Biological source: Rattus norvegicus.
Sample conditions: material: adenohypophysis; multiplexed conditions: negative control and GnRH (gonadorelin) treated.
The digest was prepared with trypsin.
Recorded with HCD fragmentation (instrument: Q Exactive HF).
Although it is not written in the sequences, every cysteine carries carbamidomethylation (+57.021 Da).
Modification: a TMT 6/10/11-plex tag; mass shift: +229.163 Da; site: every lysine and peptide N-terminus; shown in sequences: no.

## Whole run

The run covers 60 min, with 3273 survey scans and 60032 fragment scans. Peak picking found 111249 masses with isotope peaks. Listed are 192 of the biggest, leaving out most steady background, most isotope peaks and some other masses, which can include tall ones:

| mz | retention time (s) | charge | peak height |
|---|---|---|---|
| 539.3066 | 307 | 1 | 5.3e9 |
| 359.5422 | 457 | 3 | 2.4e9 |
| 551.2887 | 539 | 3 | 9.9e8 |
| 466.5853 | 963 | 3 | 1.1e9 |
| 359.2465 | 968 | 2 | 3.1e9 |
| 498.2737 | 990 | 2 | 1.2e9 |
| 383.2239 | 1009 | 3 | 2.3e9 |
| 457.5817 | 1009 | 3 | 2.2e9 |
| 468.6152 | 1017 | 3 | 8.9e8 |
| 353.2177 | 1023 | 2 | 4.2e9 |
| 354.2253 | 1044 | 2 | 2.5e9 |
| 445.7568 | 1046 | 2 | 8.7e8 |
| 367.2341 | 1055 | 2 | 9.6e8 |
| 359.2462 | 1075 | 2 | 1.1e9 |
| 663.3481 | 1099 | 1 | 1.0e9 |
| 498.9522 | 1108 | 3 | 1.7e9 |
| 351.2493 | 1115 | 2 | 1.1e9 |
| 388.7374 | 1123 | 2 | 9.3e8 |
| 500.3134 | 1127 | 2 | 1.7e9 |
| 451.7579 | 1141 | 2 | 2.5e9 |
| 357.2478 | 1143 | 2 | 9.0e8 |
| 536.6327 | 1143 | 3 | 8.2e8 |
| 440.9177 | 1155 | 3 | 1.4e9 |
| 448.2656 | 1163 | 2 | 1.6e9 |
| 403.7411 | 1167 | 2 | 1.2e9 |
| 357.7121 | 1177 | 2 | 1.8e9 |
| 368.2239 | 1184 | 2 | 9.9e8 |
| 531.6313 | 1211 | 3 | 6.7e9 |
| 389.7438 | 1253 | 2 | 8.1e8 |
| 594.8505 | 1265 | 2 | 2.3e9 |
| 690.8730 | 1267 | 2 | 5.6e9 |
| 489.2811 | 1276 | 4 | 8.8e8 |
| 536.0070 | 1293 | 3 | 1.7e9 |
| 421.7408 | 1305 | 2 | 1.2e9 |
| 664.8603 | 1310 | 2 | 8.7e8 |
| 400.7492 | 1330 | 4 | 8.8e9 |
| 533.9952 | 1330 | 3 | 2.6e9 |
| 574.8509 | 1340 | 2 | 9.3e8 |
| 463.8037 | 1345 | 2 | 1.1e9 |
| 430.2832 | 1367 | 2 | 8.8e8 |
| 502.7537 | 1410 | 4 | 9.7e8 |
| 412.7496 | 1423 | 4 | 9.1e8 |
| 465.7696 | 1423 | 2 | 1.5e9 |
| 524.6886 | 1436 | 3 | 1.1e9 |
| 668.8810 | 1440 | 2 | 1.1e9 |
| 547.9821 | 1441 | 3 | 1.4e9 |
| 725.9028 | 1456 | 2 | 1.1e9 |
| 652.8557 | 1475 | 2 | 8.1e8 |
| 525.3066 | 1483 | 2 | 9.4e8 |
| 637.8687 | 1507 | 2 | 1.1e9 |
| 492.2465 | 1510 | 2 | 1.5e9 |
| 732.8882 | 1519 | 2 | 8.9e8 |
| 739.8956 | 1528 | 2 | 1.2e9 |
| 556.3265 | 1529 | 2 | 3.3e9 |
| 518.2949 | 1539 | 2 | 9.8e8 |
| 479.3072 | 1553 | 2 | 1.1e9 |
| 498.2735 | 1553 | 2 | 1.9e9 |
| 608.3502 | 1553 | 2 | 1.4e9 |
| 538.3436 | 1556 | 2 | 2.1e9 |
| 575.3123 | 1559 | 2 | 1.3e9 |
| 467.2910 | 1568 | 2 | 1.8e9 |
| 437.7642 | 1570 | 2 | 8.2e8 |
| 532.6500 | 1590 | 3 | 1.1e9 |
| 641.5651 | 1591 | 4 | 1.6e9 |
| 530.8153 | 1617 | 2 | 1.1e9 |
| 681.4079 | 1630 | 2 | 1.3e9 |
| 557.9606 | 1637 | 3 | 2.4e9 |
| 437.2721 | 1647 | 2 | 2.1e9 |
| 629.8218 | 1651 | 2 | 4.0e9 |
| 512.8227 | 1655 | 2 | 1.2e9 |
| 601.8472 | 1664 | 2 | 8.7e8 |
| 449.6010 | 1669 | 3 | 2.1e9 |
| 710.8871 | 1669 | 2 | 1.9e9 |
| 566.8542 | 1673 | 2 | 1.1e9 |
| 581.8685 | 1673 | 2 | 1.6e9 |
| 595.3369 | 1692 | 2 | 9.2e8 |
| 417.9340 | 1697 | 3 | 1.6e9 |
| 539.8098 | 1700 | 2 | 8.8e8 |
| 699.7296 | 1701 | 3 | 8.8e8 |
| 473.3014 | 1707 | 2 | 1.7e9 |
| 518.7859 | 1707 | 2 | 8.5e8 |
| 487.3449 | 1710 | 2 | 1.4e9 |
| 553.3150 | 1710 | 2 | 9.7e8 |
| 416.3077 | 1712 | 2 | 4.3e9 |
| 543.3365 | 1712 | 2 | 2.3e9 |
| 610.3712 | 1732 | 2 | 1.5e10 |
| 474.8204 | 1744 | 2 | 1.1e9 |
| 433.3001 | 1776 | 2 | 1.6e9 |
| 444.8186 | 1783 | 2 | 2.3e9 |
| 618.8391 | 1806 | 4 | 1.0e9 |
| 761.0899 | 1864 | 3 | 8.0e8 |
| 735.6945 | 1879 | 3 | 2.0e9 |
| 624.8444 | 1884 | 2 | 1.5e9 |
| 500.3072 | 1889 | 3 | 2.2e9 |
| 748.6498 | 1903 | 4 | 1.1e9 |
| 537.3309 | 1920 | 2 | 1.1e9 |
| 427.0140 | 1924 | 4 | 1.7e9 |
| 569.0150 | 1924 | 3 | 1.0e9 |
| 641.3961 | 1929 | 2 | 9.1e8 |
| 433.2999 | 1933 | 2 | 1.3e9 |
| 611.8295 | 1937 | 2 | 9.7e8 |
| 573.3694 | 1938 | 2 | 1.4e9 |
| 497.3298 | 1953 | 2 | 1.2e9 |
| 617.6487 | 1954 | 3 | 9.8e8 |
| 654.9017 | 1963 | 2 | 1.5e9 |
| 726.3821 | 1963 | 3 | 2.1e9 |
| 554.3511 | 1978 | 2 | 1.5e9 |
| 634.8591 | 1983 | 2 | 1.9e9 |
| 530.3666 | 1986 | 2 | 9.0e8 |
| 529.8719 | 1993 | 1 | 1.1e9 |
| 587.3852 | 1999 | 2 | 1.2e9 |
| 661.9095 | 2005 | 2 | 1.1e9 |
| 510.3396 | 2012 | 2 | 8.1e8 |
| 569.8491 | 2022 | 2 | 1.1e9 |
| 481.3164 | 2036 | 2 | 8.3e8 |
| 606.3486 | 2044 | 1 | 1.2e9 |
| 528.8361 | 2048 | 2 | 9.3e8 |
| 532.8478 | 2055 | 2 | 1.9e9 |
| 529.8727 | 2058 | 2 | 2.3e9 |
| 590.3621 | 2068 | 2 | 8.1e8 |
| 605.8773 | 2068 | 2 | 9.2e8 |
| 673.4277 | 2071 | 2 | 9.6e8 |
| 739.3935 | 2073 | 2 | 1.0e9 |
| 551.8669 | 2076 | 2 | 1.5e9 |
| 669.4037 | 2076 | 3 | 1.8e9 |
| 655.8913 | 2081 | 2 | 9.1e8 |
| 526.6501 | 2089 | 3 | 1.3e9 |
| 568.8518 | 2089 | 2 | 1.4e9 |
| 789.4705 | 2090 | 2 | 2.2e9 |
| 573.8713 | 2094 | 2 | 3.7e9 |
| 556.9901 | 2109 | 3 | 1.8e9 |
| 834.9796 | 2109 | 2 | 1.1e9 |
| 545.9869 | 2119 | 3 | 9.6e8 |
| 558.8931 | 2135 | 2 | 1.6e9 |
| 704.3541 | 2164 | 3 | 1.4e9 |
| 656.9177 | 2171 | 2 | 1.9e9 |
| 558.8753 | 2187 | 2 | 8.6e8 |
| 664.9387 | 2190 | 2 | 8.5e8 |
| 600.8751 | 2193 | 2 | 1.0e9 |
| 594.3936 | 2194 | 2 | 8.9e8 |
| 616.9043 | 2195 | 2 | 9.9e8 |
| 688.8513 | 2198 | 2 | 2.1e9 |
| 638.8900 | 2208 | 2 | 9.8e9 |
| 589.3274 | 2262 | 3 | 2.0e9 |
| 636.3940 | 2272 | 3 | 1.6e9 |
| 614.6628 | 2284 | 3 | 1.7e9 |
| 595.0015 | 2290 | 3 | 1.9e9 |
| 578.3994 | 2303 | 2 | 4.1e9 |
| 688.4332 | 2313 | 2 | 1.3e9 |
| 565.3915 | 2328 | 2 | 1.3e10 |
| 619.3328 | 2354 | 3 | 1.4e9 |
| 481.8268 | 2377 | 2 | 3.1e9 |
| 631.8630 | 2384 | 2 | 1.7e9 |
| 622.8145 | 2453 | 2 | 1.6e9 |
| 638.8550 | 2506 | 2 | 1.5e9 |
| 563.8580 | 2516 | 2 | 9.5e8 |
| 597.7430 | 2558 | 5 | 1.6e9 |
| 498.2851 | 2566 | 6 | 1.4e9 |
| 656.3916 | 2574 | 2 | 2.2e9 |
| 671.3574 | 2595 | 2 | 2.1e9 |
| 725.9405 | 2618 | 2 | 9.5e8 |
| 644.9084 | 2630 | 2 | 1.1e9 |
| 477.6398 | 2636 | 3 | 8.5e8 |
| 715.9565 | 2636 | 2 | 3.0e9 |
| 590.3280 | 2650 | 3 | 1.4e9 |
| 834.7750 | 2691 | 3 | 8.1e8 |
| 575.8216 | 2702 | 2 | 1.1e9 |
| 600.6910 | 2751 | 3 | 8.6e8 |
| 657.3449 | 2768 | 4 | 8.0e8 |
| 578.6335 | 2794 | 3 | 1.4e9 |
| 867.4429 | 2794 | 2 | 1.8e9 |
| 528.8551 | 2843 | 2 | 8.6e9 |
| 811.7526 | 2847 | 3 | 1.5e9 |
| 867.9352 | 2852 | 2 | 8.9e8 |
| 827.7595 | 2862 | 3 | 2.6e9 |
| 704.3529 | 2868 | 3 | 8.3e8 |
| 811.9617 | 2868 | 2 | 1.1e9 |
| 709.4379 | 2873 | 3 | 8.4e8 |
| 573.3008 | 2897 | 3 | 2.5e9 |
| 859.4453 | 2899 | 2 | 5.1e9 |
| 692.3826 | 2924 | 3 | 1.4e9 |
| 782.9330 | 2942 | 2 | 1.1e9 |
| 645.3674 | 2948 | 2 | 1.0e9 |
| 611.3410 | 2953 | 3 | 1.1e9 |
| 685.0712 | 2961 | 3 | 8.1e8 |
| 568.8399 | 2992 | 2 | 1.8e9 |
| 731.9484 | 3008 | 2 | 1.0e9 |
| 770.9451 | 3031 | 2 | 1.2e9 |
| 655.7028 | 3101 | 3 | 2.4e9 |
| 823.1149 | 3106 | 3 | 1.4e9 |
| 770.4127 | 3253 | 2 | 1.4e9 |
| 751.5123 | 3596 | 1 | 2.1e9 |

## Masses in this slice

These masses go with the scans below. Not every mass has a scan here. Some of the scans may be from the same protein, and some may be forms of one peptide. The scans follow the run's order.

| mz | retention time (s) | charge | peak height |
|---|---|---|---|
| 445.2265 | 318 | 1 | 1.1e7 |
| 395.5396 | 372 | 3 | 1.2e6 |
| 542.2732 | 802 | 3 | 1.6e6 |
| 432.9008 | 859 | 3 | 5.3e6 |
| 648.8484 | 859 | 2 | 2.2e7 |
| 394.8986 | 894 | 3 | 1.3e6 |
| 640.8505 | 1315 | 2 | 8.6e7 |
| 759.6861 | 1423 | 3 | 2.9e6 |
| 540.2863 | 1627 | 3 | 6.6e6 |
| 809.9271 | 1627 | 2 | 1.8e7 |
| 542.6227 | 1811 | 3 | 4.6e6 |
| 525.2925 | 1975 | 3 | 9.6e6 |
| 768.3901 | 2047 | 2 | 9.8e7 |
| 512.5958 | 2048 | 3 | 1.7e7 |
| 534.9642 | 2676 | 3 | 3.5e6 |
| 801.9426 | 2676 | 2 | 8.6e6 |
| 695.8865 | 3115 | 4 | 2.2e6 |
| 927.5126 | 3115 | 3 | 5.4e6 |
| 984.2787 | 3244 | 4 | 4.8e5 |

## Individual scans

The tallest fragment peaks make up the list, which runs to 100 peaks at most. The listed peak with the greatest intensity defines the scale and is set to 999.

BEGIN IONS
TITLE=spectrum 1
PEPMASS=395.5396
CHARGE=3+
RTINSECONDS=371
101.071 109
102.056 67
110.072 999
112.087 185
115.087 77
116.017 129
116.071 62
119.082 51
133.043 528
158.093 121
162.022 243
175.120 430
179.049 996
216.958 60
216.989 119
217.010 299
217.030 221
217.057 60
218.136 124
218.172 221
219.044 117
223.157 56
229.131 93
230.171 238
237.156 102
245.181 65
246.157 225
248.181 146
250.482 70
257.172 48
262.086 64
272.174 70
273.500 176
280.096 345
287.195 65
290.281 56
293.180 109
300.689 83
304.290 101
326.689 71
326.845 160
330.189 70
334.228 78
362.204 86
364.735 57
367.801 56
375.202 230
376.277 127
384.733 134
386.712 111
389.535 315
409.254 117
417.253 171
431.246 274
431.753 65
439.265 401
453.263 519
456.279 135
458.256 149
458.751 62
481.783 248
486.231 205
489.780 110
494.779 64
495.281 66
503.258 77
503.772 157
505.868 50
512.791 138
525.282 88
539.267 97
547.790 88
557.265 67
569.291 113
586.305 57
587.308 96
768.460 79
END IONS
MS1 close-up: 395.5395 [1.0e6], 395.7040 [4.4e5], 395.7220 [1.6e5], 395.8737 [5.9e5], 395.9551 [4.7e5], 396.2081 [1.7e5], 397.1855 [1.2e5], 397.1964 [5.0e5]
Top candidate: SRPPTHTC (prob. 0.35)
Assigned peaks: 179.05 is y1, 280.10 is y2, 237.16 is b2²⁺, 768.46 is b5, 384.73 is b5²⁺, 453.26 is b6²⁺, 262.09 is y2-H2O, 456.28 is b2-NH3, 494.78 is b7-H2O²⁺, 389.54 is precursor-H2O³⁺, 110.07 is Imm-H, 112.09 is Imm-R-NH3, 133.04 is Imm-C(cam), 230.17 is tag ion, 495.28 is b7-H2O²⁺ M+1

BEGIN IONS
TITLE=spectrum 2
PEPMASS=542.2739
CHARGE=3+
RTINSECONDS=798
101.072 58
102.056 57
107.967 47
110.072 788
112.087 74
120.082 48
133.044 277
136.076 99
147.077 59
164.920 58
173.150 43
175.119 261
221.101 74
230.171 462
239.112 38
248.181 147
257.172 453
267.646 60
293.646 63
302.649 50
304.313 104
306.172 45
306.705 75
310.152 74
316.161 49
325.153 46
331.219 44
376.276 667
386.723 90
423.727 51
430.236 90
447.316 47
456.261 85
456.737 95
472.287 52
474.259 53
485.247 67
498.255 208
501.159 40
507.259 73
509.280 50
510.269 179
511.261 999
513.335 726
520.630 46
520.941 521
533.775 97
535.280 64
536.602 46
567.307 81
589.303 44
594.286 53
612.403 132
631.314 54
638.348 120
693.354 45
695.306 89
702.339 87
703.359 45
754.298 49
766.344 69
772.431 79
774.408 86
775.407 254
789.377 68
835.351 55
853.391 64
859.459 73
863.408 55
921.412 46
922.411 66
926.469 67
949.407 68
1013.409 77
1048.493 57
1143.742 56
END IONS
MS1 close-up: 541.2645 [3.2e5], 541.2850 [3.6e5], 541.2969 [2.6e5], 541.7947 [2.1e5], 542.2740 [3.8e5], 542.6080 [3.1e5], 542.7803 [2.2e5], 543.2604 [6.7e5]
Top candidate: GM[+15.9949]TCASCVHK (prob. 0.99)
Assigned peaks: 376.28 is y1, 513.34 is y2, 257.17 is y2²⁺, 612.40 is y3, 306.71 is y3²⁺, 772.43 is y4, 386.72 is y4²⁺, 859.46 is y5, 430.24 is y5²⁺, 535.28 is b3, 695.31 is b4, 766.34 is b5, 1013.41 is b7, 789.38 is b6-CH4SO, 949.41 is b7-CH4SO, 520.94 is precursor-CH4SO³⁺, 536.60 is precursor-NH3³⁺, 110.07 is Imm-H, 133.04 is Imm-C(cam), 230.17 is tag ion

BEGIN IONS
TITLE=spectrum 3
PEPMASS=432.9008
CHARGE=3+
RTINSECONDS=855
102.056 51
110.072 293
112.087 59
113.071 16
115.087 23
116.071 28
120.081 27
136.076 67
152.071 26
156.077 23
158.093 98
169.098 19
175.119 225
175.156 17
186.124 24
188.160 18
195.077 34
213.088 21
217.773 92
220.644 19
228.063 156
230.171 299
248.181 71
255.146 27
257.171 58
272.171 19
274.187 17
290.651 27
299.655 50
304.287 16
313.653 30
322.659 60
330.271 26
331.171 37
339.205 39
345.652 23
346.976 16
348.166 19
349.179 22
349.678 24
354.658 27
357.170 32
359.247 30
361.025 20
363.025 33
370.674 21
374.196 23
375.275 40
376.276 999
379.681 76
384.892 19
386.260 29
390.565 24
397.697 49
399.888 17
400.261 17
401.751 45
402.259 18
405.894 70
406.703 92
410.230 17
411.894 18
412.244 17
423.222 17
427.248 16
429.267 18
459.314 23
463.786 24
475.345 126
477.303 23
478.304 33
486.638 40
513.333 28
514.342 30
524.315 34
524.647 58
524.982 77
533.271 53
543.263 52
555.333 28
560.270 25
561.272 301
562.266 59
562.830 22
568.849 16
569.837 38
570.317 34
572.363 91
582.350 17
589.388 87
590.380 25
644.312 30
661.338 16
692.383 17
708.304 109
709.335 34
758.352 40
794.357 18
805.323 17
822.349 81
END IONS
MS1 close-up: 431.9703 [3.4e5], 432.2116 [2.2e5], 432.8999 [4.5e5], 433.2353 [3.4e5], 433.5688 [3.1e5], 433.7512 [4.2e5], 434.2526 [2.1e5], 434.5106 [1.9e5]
Top candidate: SDEM[+15.9949]NVK (prob. 0.98)
Assigned peaks: 376.28 is y1, 475.35 is y2, 589.39 is y3, 561.27 is b3, 708.30 is b4, 822.35 is b5, 359.25 is y1-NH3, 572.36 is y3-NH3, 543.26 is b3-H2O, 644.31 is b4-CH4SO, 758.35 is b5-CH4SO, 805.32 is b5-NH3, 794.36 is a5, 102.06 is Imm-E, 230.17 is tag ion

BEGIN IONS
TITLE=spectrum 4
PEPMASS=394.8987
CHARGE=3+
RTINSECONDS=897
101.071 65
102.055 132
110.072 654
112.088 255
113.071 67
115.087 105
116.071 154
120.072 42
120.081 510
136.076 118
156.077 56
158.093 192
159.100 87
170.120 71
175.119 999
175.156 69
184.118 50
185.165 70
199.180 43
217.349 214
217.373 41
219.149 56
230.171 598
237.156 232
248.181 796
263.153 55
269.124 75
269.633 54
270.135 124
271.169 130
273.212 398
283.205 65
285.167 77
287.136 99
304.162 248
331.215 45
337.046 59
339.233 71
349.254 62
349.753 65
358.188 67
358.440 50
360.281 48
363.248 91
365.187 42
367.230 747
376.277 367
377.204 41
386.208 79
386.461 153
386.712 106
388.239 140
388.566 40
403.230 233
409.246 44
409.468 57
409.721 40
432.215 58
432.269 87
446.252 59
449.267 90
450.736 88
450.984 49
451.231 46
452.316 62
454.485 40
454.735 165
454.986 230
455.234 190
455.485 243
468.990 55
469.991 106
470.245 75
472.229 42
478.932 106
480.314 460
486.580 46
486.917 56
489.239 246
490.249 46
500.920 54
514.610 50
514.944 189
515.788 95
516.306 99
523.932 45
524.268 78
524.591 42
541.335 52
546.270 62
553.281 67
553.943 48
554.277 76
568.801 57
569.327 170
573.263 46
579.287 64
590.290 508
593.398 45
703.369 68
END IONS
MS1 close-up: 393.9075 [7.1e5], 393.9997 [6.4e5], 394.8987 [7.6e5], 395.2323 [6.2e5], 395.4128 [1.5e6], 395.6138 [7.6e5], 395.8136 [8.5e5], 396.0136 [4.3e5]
Top candidate: HLLTGQER (prob. 0.99)
Assigned peaks: 175.12 is y1, 304.16 is y2, 489.24 is y4, 590.29 is y5, 703.37 is y6, 367.23 is b1, 184.12 is b1²⁺, 480.31 is b2, 593.40 is b3, 158.09 is y1-NH3, 287.14 is y2-NH3, 573.26 is y5-NH3, 339.23 is a1, 452.32 is a2, 101.07 is Imm-Q, 102.06 is Imm-E, 110.07 is Imm-H, 112.09 is Imm-R-NH3, 230.17 is tag ion

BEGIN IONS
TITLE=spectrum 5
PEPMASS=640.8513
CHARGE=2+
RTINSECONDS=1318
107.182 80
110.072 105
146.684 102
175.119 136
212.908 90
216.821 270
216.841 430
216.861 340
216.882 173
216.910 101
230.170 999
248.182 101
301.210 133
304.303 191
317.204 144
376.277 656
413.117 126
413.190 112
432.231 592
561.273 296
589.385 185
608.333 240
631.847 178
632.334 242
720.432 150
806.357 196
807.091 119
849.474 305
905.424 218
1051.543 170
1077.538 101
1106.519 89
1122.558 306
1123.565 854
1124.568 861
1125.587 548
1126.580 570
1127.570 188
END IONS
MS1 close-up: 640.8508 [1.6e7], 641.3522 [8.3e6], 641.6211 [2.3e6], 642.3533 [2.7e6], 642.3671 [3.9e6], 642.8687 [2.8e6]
Compared with scan 3, this peptide measures about 15.99 Da lighter. Recurring here: scan 3's b3, y1 and y3. Shifted by that mass: that scan's b5 to 806.36.
Top candidate: SDEMNVK (prob. 0.99)
Assigned peaks: 376.28 is y1, 589.39 is y3, 720.43 is y4, 849.47 is y5, 317.20 is b1, 432.23 is b2, 561.27 is b3, 806.36 is b5, 905.42 is b6, 631.85 is precursor-H2O²⁺, 632.33 is precursor-NH3²⁺, 230.17 is tag ion

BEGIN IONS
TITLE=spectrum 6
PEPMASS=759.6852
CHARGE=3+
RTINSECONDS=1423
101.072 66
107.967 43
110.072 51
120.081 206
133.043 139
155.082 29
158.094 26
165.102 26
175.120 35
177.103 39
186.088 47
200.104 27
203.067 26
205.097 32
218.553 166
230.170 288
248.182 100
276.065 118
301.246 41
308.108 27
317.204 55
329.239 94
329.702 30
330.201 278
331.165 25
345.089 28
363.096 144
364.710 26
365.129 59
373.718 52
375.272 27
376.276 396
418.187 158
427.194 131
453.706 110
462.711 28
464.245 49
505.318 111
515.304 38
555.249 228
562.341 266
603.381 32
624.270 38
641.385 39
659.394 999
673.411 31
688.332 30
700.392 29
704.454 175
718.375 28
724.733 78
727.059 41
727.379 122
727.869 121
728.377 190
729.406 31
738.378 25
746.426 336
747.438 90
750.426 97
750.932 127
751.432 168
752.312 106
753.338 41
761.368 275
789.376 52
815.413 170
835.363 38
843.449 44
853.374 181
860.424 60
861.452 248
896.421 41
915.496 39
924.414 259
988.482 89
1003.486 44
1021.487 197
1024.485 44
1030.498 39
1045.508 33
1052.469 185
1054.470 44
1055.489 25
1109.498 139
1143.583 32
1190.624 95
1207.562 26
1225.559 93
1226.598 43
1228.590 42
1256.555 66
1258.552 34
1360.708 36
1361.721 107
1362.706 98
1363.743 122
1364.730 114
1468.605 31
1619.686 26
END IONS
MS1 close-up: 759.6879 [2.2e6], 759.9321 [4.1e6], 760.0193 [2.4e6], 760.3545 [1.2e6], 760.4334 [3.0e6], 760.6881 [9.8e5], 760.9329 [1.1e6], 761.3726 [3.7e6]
Top candidate: SM[+15.9949]CQTAQGFCDSPGEK (prob. 0.99)
Assigned peaks: 376.28 is y1, 505.32 is y2, 562.34 is y3, 659.39 is y4, 330.20 is y4²⁺, 746.43 is y5, 373.72 is y5²⁺, 861.45 is y6, 1021.49 is y7, 1225.56 is y9, 317.20 is b1, 464.25 is b2, 624.27 is b3, 853.37 is b5, 924.41 is b6, 1052.47 is b7, 1109.50 is b8, 1256.56 is b9, 641.39 is y4-H2O, 729.41 is y5-NH3, 364.71 is y5-H2O²⁺, 843.45 is y6-H2O, 1003.49 is y7-H2O, 1207.56 is y9-H2O, 688.33 is b4-CH4SO, 789.38 is b5-CH4SO, 835.36 is b5-H2O, 896.42 is a6, 155.08 is int(PG), 158.09 is int(QG-CO), 177.10 is int(GF-CO), 186.09 is int(QG), 200.10 is int(AQ), 203.07 is int(DS), 205.10 is int(GF), 276.07 is int(CD), 308.11 is int(FC), 345.09 is int(CDS-H2O), 363.10 is int(CDS), 365.13 is int(GFC), 101.07 is Imm-Q, 120.08 is Imm-F, 133.04 is Imm-C(cam), 230.17 is tag ion

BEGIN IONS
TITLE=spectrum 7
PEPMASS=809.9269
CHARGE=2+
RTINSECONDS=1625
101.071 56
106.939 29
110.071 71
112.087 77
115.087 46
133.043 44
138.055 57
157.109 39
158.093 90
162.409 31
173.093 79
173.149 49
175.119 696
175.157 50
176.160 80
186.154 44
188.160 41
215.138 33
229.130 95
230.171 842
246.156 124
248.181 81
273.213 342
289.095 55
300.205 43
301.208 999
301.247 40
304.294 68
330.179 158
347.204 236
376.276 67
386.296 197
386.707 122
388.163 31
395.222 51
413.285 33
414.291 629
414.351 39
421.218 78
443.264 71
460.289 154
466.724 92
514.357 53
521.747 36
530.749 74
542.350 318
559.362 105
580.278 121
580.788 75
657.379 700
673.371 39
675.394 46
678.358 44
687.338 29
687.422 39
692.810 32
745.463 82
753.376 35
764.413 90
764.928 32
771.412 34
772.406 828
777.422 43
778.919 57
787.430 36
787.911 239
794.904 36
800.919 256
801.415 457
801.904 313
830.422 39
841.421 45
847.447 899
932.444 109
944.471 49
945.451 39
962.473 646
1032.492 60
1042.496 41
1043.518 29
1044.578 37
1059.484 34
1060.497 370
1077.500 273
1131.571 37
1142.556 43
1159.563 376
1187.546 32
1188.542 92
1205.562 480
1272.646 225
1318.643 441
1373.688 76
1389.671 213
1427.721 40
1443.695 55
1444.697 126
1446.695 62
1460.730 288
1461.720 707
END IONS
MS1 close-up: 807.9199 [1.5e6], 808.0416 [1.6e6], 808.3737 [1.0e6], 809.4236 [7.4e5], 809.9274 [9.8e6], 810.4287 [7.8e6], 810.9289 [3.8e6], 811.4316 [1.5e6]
Top candidate: AIQDDCQVITAR (prob. 0.99)
Assigned peaks: 175.12 is y1, 246.16 is y2, 347.20 is y3, 460.29 is y4, 559.36 is y5, 687.42 is y6, 847.45 is y7, 962.47 is y8, 1077.50 is y9, 1205.56 is y10, 1318.64 is y11, 301.21 is b1, 414.29 is b2, 542.35 is b3, 657.38 is b4, 772.41 is b5, 932.44 is b6, 1060.50 is b7, 1159.56 is b8, 1272.65 is b9, 1373.69 is b10, 157.11 is y1-H2O, 158.09 is y1-NH3, 229.13 is y2-NH3, 330.18 is y3-NH3, 443.26 is y4-NH3, 830.42 is y7-NH3, 944.47 is y8-H2O, 945.45 is y8-NH3, 1059.48 is y9-H2O, 1187.55 is y10-H2O, 1188.54 is y10-NH3, 273.21 is a1, 386.30 is a2, 514.36 is a3, 1131.57 is a8, 800.92 is precursor-H2O²⁺, 801.42 is precursor-NH3²⁺, 173.09 is int(TA), 215.14 is int(IT), 289.10 is int(CQ), 388.16 is int(CQV), 101.07 is Imm-Q, 112.09 is Imm-R-NH3, 133.04 is Imm-C(cam), 230.17 is tag ion

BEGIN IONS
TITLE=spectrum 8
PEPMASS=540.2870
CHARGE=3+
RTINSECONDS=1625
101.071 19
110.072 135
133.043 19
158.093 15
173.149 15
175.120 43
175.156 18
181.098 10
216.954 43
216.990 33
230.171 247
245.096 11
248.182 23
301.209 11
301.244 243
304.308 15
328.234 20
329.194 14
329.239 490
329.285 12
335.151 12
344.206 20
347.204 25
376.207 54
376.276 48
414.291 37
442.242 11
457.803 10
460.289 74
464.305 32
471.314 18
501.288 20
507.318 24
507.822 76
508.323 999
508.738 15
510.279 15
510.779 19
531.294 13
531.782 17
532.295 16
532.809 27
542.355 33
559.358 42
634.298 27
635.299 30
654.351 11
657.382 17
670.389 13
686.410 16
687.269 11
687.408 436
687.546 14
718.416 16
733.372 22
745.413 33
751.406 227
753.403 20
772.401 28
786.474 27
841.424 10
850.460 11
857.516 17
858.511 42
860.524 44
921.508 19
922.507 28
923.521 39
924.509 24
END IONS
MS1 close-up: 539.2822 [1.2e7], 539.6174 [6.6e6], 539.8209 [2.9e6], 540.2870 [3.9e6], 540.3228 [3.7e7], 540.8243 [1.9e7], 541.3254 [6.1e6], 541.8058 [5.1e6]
The same neutral mass as scan 7, at another charge and at about the same time. The peaks in common include that scan's b3, b4, b5, y1, y3, y4, y5 and y6.
Top candidate: AIQDDCQVITAR (prob. 0.99)
Assigned peaks: 175.12 is y1, 347.20 is y3, 460.29 is y4, 559.36 is y5, 687.41 is y6, 344.21 is y6²⁺, 301.21 is b1, 414.29 is b2, 542.36 is b3, 657.38 is b4, 772.40 is b5, 158.09 is y1-NH3, 329.19 is y3-H2O, 670.39 is y6-NH3, 101.07 is Imm-Q, 133.04 is Imm-C(cam), 230.17 is tag ion
Probable second peptide in the scan: SPSPFHVVAECR [z=3] - 335.15 is y2, 501.29 is b3, 634.30 is y5, 733.37 is y6, 745.41 is b5

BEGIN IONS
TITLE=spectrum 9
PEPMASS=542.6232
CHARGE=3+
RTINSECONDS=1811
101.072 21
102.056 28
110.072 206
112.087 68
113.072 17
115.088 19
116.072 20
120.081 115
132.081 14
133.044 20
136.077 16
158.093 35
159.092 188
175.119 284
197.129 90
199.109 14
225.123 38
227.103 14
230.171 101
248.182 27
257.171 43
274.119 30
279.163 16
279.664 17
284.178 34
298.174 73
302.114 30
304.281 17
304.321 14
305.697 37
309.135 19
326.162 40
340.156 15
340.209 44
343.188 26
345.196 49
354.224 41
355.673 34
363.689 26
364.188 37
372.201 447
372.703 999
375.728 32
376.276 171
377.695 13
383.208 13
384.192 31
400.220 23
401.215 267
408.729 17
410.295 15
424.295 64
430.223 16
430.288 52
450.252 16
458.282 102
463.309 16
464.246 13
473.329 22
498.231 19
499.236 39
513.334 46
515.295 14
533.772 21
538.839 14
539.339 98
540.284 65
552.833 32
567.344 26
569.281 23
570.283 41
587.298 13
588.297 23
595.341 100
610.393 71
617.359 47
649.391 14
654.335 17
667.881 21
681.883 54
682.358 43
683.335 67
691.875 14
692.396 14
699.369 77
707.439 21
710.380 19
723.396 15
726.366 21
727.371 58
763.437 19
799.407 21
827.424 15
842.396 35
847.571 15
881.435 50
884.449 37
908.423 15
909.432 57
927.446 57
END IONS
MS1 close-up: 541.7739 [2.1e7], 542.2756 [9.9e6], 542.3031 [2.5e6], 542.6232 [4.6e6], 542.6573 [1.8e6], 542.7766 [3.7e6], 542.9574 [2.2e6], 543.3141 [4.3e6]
Top candidate: DIHFGQCYK (prob. 0.99)
Assigned peaks: 376.28 is y1, 539.34 is y2, 699.37 is y3, 827.42 is y4, 884.45 is y5, 345.20 is b1, 458.28 is b2, 595.34 is b3, 298.17 is b3²⁺, 400.22 is b5²⁺, 464.25 is b6²⁺, 430.29 is a2, 567.34 is a3, 101.07 is Imm-Q, 110.07 is Imm-H, 120.08 is Imm-F, 133.04 is Imm-C(cam), 136.08 is Imm-Y, 230.17 is tag ion

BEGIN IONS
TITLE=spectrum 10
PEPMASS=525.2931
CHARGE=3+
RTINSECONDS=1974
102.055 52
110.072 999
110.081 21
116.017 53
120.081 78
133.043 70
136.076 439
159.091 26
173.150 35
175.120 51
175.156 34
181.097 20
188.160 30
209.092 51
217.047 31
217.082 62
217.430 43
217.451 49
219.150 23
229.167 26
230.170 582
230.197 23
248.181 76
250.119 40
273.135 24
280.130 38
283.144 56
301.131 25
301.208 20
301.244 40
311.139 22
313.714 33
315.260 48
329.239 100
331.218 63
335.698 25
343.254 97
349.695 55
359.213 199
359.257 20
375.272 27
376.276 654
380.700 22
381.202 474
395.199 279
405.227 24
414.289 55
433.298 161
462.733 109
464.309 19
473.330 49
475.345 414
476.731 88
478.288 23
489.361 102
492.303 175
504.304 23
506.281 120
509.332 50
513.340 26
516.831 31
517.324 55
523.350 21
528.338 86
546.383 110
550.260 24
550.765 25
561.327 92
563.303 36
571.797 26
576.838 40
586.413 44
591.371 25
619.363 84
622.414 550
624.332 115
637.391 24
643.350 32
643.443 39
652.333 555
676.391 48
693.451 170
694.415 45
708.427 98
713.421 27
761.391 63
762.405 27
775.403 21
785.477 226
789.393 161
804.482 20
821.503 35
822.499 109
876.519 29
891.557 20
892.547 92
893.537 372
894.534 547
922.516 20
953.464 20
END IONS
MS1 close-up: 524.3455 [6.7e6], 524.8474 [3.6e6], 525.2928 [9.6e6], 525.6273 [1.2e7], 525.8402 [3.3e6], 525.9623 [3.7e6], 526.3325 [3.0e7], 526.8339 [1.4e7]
Top candidate: VYCHYFVK (prob. 0.99)
Assigned peaks: 376.28 is y1, 475.35 is y2, 622.41 is y3, 785.48 is y4, 329.24 is b1, 492.30 is b2, 652.33 is b3, 789.39 is b4, 395.20 is b4²⁺, 476.73 is b5²⁺, 301.24 is a1, 464.31 is a2, 273.14 is int(HY-CO), 283.14 is int(YF-CO), 301.13 is int(HY), 311.14 is int(YF), 110.07 is Imm-H, 120.08 is Imm-F, 133.04 is Imm-C(cam), 136.08 is Imm-Y, 230.17 is tag ion

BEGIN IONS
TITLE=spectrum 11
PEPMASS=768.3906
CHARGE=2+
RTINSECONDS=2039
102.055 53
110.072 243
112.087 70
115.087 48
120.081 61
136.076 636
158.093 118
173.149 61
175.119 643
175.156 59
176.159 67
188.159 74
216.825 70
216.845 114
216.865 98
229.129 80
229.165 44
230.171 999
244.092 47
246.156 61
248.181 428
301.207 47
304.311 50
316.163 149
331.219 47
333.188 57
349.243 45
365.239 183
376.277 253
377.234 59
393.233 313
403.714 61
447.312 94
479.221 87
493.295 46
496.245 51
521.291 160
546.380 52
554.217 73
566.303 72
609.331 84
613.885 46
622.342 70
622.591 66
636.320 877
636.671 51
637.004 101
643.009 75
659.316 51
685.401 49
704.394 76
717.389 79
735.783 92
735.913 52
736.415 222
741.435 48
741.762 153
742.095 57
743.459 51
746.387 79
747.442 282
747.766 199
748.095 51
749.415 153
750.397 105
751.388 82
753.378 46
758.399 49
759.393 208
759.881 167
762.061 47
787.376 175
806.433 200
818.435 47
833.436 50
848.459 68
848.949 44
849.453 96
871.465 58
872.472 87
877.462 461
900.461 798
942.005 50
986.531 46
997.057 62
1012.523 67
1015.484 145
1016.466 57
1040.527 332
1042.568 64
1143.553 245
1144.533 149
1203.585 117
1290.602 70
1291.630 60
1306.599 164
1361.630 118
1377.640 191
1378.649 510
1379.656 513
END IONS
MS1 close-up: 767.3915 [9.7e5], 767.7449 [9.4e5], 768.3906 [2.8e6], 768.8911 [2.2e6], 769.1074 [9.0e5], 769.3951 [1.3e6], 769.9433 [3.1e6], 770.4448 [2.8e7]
Top candidate: YQDLGAYYSAR (prob. 0.99)
Assigned peaks: 175.12 is y1, 246.16 is y2, 333.19 is y3, 496.25 is y4, 659.32 is y5, 787.38 is y7, 900.46 is y8, 1015.48 is y9, 1143.55 is y10, 393.23 is b1, 521.29 is b2, 636.32 is b3, 806.43 is b5, 877.46 is b6, 1040.53 is b7, 1203.59 is b8, 158.09 is y1-NH3, 229.13 is y2-NH3, 316.16 is y3-NH3, 479.22 is y4-NH3, 365.24 is a1, 493.30 is a2, 759.39 is precursor-H2O²⁺, 759.88 is precursor-NH3²⁺, 244.09 is int(QD), 112.09 is Imm-R-NH3, 136.08 is Imm-Y, 230.17 is tag ion

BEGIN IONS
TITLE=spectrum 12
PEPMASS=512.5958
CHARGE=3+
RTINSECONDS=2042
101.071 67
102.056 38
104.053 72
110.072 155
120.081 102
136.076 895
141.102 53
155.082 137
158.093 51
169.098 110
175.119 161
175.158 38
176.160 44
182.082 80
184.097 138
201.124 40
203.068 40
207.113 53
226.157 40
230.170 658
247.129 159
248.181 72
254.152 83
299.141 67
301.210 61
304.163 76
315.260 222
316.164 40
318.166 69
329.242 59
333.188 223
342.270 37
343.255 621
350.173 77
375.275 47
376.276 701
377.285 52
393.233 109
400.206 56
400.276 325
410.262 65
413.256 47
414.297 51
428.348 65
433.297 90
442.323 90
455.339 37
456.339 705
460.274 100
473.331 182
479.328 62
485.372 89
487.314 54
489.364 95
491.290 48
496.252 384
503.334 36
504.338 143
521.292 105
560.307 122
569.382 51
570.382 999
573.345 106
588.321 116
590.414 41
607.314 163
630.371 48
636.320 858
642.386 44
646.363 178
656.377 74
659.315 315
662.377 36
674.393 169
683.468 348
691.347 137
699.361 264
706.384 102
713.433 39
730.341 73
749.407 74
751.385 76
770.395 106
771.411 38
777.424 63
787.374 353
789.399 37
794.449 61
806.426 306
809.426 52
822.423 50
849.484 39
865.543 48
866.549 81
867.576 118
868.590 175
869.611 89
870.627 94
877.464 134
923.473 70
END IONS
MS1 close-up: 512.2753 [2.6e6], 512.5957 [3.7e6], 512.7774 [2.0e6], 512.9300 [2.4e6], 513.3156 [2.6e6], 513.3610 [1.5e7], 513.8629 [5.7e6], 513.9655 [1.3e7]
The same neutral mass as scan 11, in a different charge state and at about the same time. Shared peaks include scan 11's b3, b5, b6, y1, y3, y4, y5 and y7.
Top candidate: YQDLGAYYSAR (prob. 0.99)
Assigned peaks: 175.12 is y1, 333.19 is y3, 496.25 is y4, 659.32 is y5, 787.37 is y7, 393.23 is b1, 521.29 is b2, 636.32 is b3, 749.41 is b4, 806.43 is b5, 877.46 is b6, 158.09 is y1-NH3, 316.16 is y3-NH3, 789.40 is b5-NH3, 101.07 is Imm-Q, 136.08 is Imm-Y, 230.17 is tag ion

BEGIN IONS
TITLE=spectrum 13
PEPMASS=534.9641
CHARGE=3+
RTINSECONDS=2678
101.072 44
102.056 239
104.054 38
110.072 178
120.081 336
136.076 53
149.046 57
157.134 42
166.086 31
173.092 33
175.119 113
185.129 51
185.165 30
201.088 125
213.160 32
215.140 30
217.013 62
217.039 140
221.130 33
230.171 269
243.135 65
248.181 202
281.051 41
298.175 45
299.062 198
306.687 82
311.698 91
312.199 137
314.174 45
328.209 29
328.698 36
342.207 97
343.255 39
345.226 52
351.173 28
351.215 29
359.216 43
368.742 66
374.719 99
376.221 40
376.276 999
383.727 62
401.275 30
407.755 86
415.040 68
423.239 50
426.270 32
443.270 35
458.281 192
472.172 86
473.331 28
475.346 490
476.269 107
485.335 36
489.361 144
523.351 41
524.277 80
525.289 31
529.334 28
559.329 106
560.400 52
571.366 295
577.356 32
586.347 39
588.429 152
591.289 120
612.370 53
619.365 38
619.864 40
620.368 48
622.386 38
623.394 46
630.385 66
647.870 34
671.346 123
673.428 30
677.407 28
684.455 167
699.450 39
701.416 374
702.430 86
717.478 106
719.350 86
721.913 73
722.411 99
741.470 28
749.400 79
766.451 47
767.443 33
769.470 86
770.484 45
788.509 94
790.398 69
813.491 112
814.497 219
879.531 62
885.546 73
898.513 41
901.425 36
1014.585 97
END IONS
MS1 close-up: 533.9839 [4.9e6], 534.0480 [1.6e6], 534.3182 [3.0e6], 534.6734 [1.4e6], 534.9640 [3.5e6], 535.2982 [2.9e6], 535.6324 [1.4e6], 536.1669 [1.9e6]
Top candidate: EVLLEAQDMAVR (prob. 0.99)
Assigned peaks: 175.12 is y1, 345.23 is y3, 476.27 is y4, 591.29 is y5, 719.35 is y6, 790.40 is y7, 359.22 is b1, 458.28 is b2, 571.37 is b3, 684.46 is b4, 813.49 is b5, 351.17 is y6-H2O²⁺, 901.43 is y8-H2O, 101.07 is Imm-Q, 102.06 is Imm-E, 104.05 is Imm-M, 230.17 is tag ion

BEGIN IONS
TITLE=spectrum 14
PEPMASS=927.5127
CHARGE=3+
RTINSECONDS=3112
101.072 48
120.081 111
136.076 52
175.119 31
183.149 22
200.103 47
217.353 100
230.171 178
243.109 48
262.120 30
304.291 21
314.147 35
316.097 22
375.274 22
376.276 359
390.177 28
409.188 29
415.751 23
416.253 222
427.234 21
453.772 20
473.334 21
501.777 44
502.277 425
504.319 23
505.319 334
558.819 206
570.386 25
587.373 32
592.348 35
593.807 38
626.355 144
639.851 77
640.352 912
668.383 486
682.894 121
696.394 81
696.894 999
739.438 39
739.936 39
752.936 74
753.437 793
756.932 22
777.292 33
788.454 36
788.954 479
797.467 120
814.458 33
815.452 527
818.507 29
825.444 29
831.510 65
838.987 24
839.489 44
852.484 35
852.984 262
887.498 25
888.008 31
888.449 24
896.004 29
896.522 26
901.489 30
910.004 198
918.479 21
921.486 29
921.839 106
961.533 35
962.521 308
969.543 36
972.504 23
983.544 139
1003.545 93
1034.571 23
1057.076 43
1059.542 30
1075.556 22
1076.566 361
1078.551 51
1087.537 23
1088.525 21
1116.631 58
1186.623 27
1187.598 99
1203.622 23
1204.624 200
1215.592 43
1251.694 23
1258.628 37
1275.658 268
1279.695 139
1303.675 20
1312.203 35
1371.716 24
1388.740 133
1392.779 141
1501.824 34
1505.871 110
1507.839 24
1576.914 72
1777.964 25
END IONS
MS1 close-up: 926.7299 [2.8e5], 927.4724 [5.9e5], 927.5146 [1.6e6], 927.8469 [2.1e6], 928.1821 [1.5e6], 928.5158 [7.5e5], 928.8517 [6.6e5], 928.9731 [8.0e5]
Top candidate: EKDGDLYILAQNFFYEK (prob. 0.95)
Assigned peaks: 376.28 is y1, 505.32 is y2, 668.38 is y3, 815.45 is y4, 962.52 is y5, 1076.57 is y6, 1204.62 is y7, 1275.66 is y8, 1388.74 is y9, 1501.82 is y10, 1777.96 is y12, 416.25 is b3²⁺, 1003.55 is b5, 502.28 is b5²⁺, 1116.63 is b6, 558.82 is b6²⁺, 1279.70 is b7, 640.35 is b7²⁺, 1392.78 is b8, 696.89 is b8²⁺, 1505.87 is b9, 753.44 is b9²⁺, 1576.91 is b10, 788.95 is b10²⁺, 852.98 is b11²⁺, 910.00 is b12²⁺, 983.54 is b13²⁺, 1057.08 is b14²⁺, 1059.54 is y6-NH3, 1187.60 is y7-NH3, 593.81 is y7-H2O²⁺, 1258.63 is y8-NH3, 1371.72 is y9-NH3, 901.49 is b12-NH3²⁺, 1251.69 is a7, 921.84 is precursor-NH3³⁺, 200.10 is int(AQ), 243.11 is int(QN), 262.12 is int(NF), 314.15 is int(AQN), 390.18 is int(QNF), 409.19 is int(NFF), 427.23 is int(LAQN), 101.07 is Imm-Q, 120.08 is Imm-F, 136.08 is Imm-Y, 230.17 is tag ion

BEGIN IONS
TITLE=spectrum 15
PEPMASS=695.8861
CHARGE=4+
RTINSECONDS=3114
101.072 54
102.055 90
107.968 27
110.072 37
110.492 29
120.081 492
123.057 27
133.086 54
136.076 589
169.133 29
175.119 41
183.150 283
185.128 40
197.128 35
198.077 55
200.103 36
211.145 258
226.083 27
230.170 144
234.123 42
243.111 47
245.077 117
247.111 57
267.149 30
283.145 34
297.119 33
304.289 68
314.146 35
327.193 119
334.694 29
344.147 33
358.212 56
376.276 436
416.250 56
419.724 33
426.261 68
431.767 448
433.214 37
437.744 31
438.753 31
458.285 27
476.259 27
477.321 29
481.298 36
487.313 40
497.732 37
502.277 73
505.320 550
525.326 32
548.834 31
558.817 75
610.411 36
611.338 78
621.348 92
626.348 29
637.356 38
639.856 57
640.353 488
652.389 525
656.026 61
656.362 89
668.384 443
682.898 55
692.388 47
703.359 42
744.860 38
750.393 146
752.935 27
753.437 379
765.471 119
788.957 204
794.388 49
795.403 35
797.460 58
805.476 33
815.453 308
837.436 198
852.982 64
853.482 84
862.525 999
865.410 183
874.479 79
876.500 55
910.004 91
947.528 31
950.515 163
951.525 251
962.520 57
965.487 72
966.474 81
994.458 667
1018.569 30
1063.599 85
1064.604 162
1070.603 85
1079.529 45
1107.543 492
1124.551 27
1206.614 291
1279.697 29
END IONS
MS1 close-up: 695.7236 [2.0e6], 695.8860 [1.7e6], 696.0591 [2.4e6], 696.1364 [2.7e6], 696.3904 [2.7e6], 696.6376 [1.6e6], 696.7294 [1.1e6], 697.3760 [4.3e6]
The same neutral mass as scan 14, in a different charge state and at about the same time. Shared peaks include that scan's b10²⁺, b11²⁺, b12²⁺, y1, y2, y3, y4 and y5.
Top candidate: EKDGDLYILAQNFFYEK (prob. 0.99)
Assigned peaks: 376.28 is y1, 505.32 is y2, 668.38 is y3, 334.69 is y3²⁺, 815.45 is y4, 962.52 is y5, 416.25 is b3²⁺, 502.28 is b5²⁺, 558.82 is b6²⁺, 1279.70 is b7, 640.35 is b7²⁺, 753.44 is b9²⁺, 788.96 is b10²⁺, 852.98 is b11²⁺, 910.00 is b12²⁺, 487.31 is y2-H2O, 314.15 is int(AQN), 101.07 is Imm-Q, 102.06 is Imm-E, 120.08 is Imm-F, 136.08 is Imm-Y, 230.17 is tag ion, 853.48 is b11²⁺ M+1

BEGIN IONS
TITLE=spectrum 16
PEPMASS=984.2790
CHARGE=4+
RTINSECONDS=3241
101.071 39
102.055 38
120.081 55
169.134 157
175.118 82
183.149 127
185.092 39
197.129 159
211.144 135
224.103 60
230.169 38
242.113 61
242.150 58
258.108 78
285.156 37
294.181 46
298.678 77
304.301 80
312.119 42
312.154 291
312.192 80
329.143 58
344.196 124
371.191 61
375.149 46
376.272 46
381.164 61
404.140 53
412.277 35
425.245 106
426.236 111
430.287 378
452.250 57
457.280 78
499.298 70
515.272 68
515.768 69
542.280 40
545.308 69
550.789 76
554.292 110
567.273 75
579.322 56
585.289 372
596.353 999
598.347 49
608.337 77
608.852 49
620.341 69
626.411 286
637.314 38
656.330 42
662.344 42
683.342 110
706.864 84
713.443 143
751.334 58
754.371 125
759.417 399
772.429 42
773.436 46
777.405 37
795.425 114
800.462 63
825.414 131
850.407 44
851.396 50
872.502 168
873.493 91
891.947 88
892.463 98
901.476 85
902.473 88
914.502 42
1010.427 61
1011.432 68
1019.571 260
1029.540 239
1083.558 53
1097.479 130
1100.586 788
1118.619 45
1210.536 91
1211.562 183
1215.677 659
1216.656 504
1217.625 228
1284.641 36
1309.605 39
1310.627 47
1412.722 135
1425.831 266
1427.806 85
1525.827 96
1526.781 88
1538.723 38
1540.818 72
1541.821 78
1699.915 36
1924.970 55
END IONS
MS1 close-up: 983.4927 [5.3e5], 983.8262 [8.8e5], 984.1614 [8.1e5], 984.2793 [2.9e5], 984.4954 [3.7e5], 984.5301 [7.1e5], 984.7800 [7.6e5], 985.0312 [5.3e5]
Top candidate: TVPVSSNDAPSGALQEAAPLTSADPLPVFLYPPVQR (prob. 0.99)
Assigned peaks: 175.12 is y1, 499.30 is y4, 596.35 is y5, 298.68 is y5²⁺, 759.42 is y6, 872.50 is y7, 1019.57 is y8, 1118.62 is y9, 1215.68 is y10, 608.34 is y10²⁺, 1425.83 is y12, 430.29 is b2, 626.41 is b4, 713.44 is b5, 800.46 is b6, 914.50 is b7, 1029.54 is b8, 1100.59 is b9, 1284.64 is b11, 1412.72 is b13, 1525.83 is b14, 1924.97 is b18, 579.32 is y5-NH3, 412.28 is b2-H2O, 1083.56 is b9-NH3, 169.13 is int(VP-CO), 183.15 is int(PL-CO), 185.09 is int(PS), 197.13 is int(VP), 211.14 is int(PL), 224.10 is int(PSG-H2O), 242.11 is int(PSG), 242.15 is int(LQ), 258.11 is int(QE), 294.18 is int(PPV), 312.19 is int(PLT), 329.14 is int(QEA), 344.20 is int(PVF), 371.19 is int(LQE), 375.15 is int(TSAD), 404.14 is int(SSND), 426.24 is int(PSGAL), 457.28 is int(LPVF), 554.29 is int(PSGALQ), 585.29 is int(PLTSAD), 620.34 is int(PVFLY), 101.07 is Imm-Q, 102.06 is Imm-E, 120.08 is Imm-F, 230.17 is tag ion

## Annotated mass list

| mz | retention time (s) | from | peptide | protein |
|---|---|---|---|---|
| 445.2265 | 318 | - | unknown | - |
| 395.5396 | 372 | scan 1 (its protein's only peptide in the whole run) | SRPPTHTC (only a guess) | Gpsm3, if the peptide is right (rests on one peptide) |
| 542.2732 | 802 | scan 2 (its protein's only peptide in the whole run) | GM[+15.9949]TCASCVHK | Atp7a (rests on one peptide) |
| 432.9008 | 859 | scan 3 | SDEM[+15.9949]NVK | Myl6 |
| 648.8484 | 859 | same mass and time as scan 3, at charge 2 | SDEM[+15.9949]NVK | Myl6 |
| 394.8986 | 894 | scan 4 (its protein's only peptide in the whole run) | HLLTGQER | Ptpn21 (rests on one peptide) |
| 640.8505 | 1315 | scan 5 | SDEMNVK | Myl6 |
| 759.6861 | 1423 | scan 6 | SM[+15.9949]CQTAQGFCDSPGEK | Vps51 |
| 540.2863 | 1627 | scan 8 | AIQDDCQVITAR | Vps51 |
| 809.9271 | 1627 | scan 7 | AIQDDCQVITAR | Vps51 |
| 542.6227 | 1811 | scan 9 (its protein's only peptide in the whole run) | DIHFGQCYK | Fbxl17 (rests on one peptide) |
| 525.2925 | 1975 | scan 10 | VYCHYFVK | Mrpl22 |
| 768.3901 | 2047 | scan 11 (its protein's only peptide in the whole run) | YQDLGAYYSAR | Ndufb10 (rests on one peptide) |
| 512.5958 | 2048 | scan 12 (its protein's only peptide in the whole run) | YQDLGAYYSAR | Ndufb10 (rests on one peptide) |
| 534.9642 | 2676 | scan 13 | EVLLEAQDMAVR | Mrpl22 |
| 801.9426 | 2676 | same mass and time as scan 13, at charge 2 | EVLLEAQDMAVR | Mrpl22 |
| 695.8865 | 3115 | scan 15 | EKDGDLYILAQNFFYEK | Hs2st1 |
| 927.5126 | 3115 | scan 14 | EKDGDLYILAQNFFYEK | Hs2st1 |
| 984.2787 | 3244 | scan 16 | TVPVSSNDAPSGALQEAAPLTSADPLPVFLYPPVQR | Pogz |

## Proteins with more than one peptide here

- Scans 6, 7 and 8: 2 peptides of Vacuolar protein sorting-associated protein 51 homolog (Vps51, A6HZC7). These scans cover residues 221-232 and 500-515 of its 782 residues.
- Scans 10 and 13: 2 peptides of Large ribosomal subunit protein uL22m (Mrpl22, P0C2C0). These scans cover residues 113-124 and 164-171 of its 206 residues.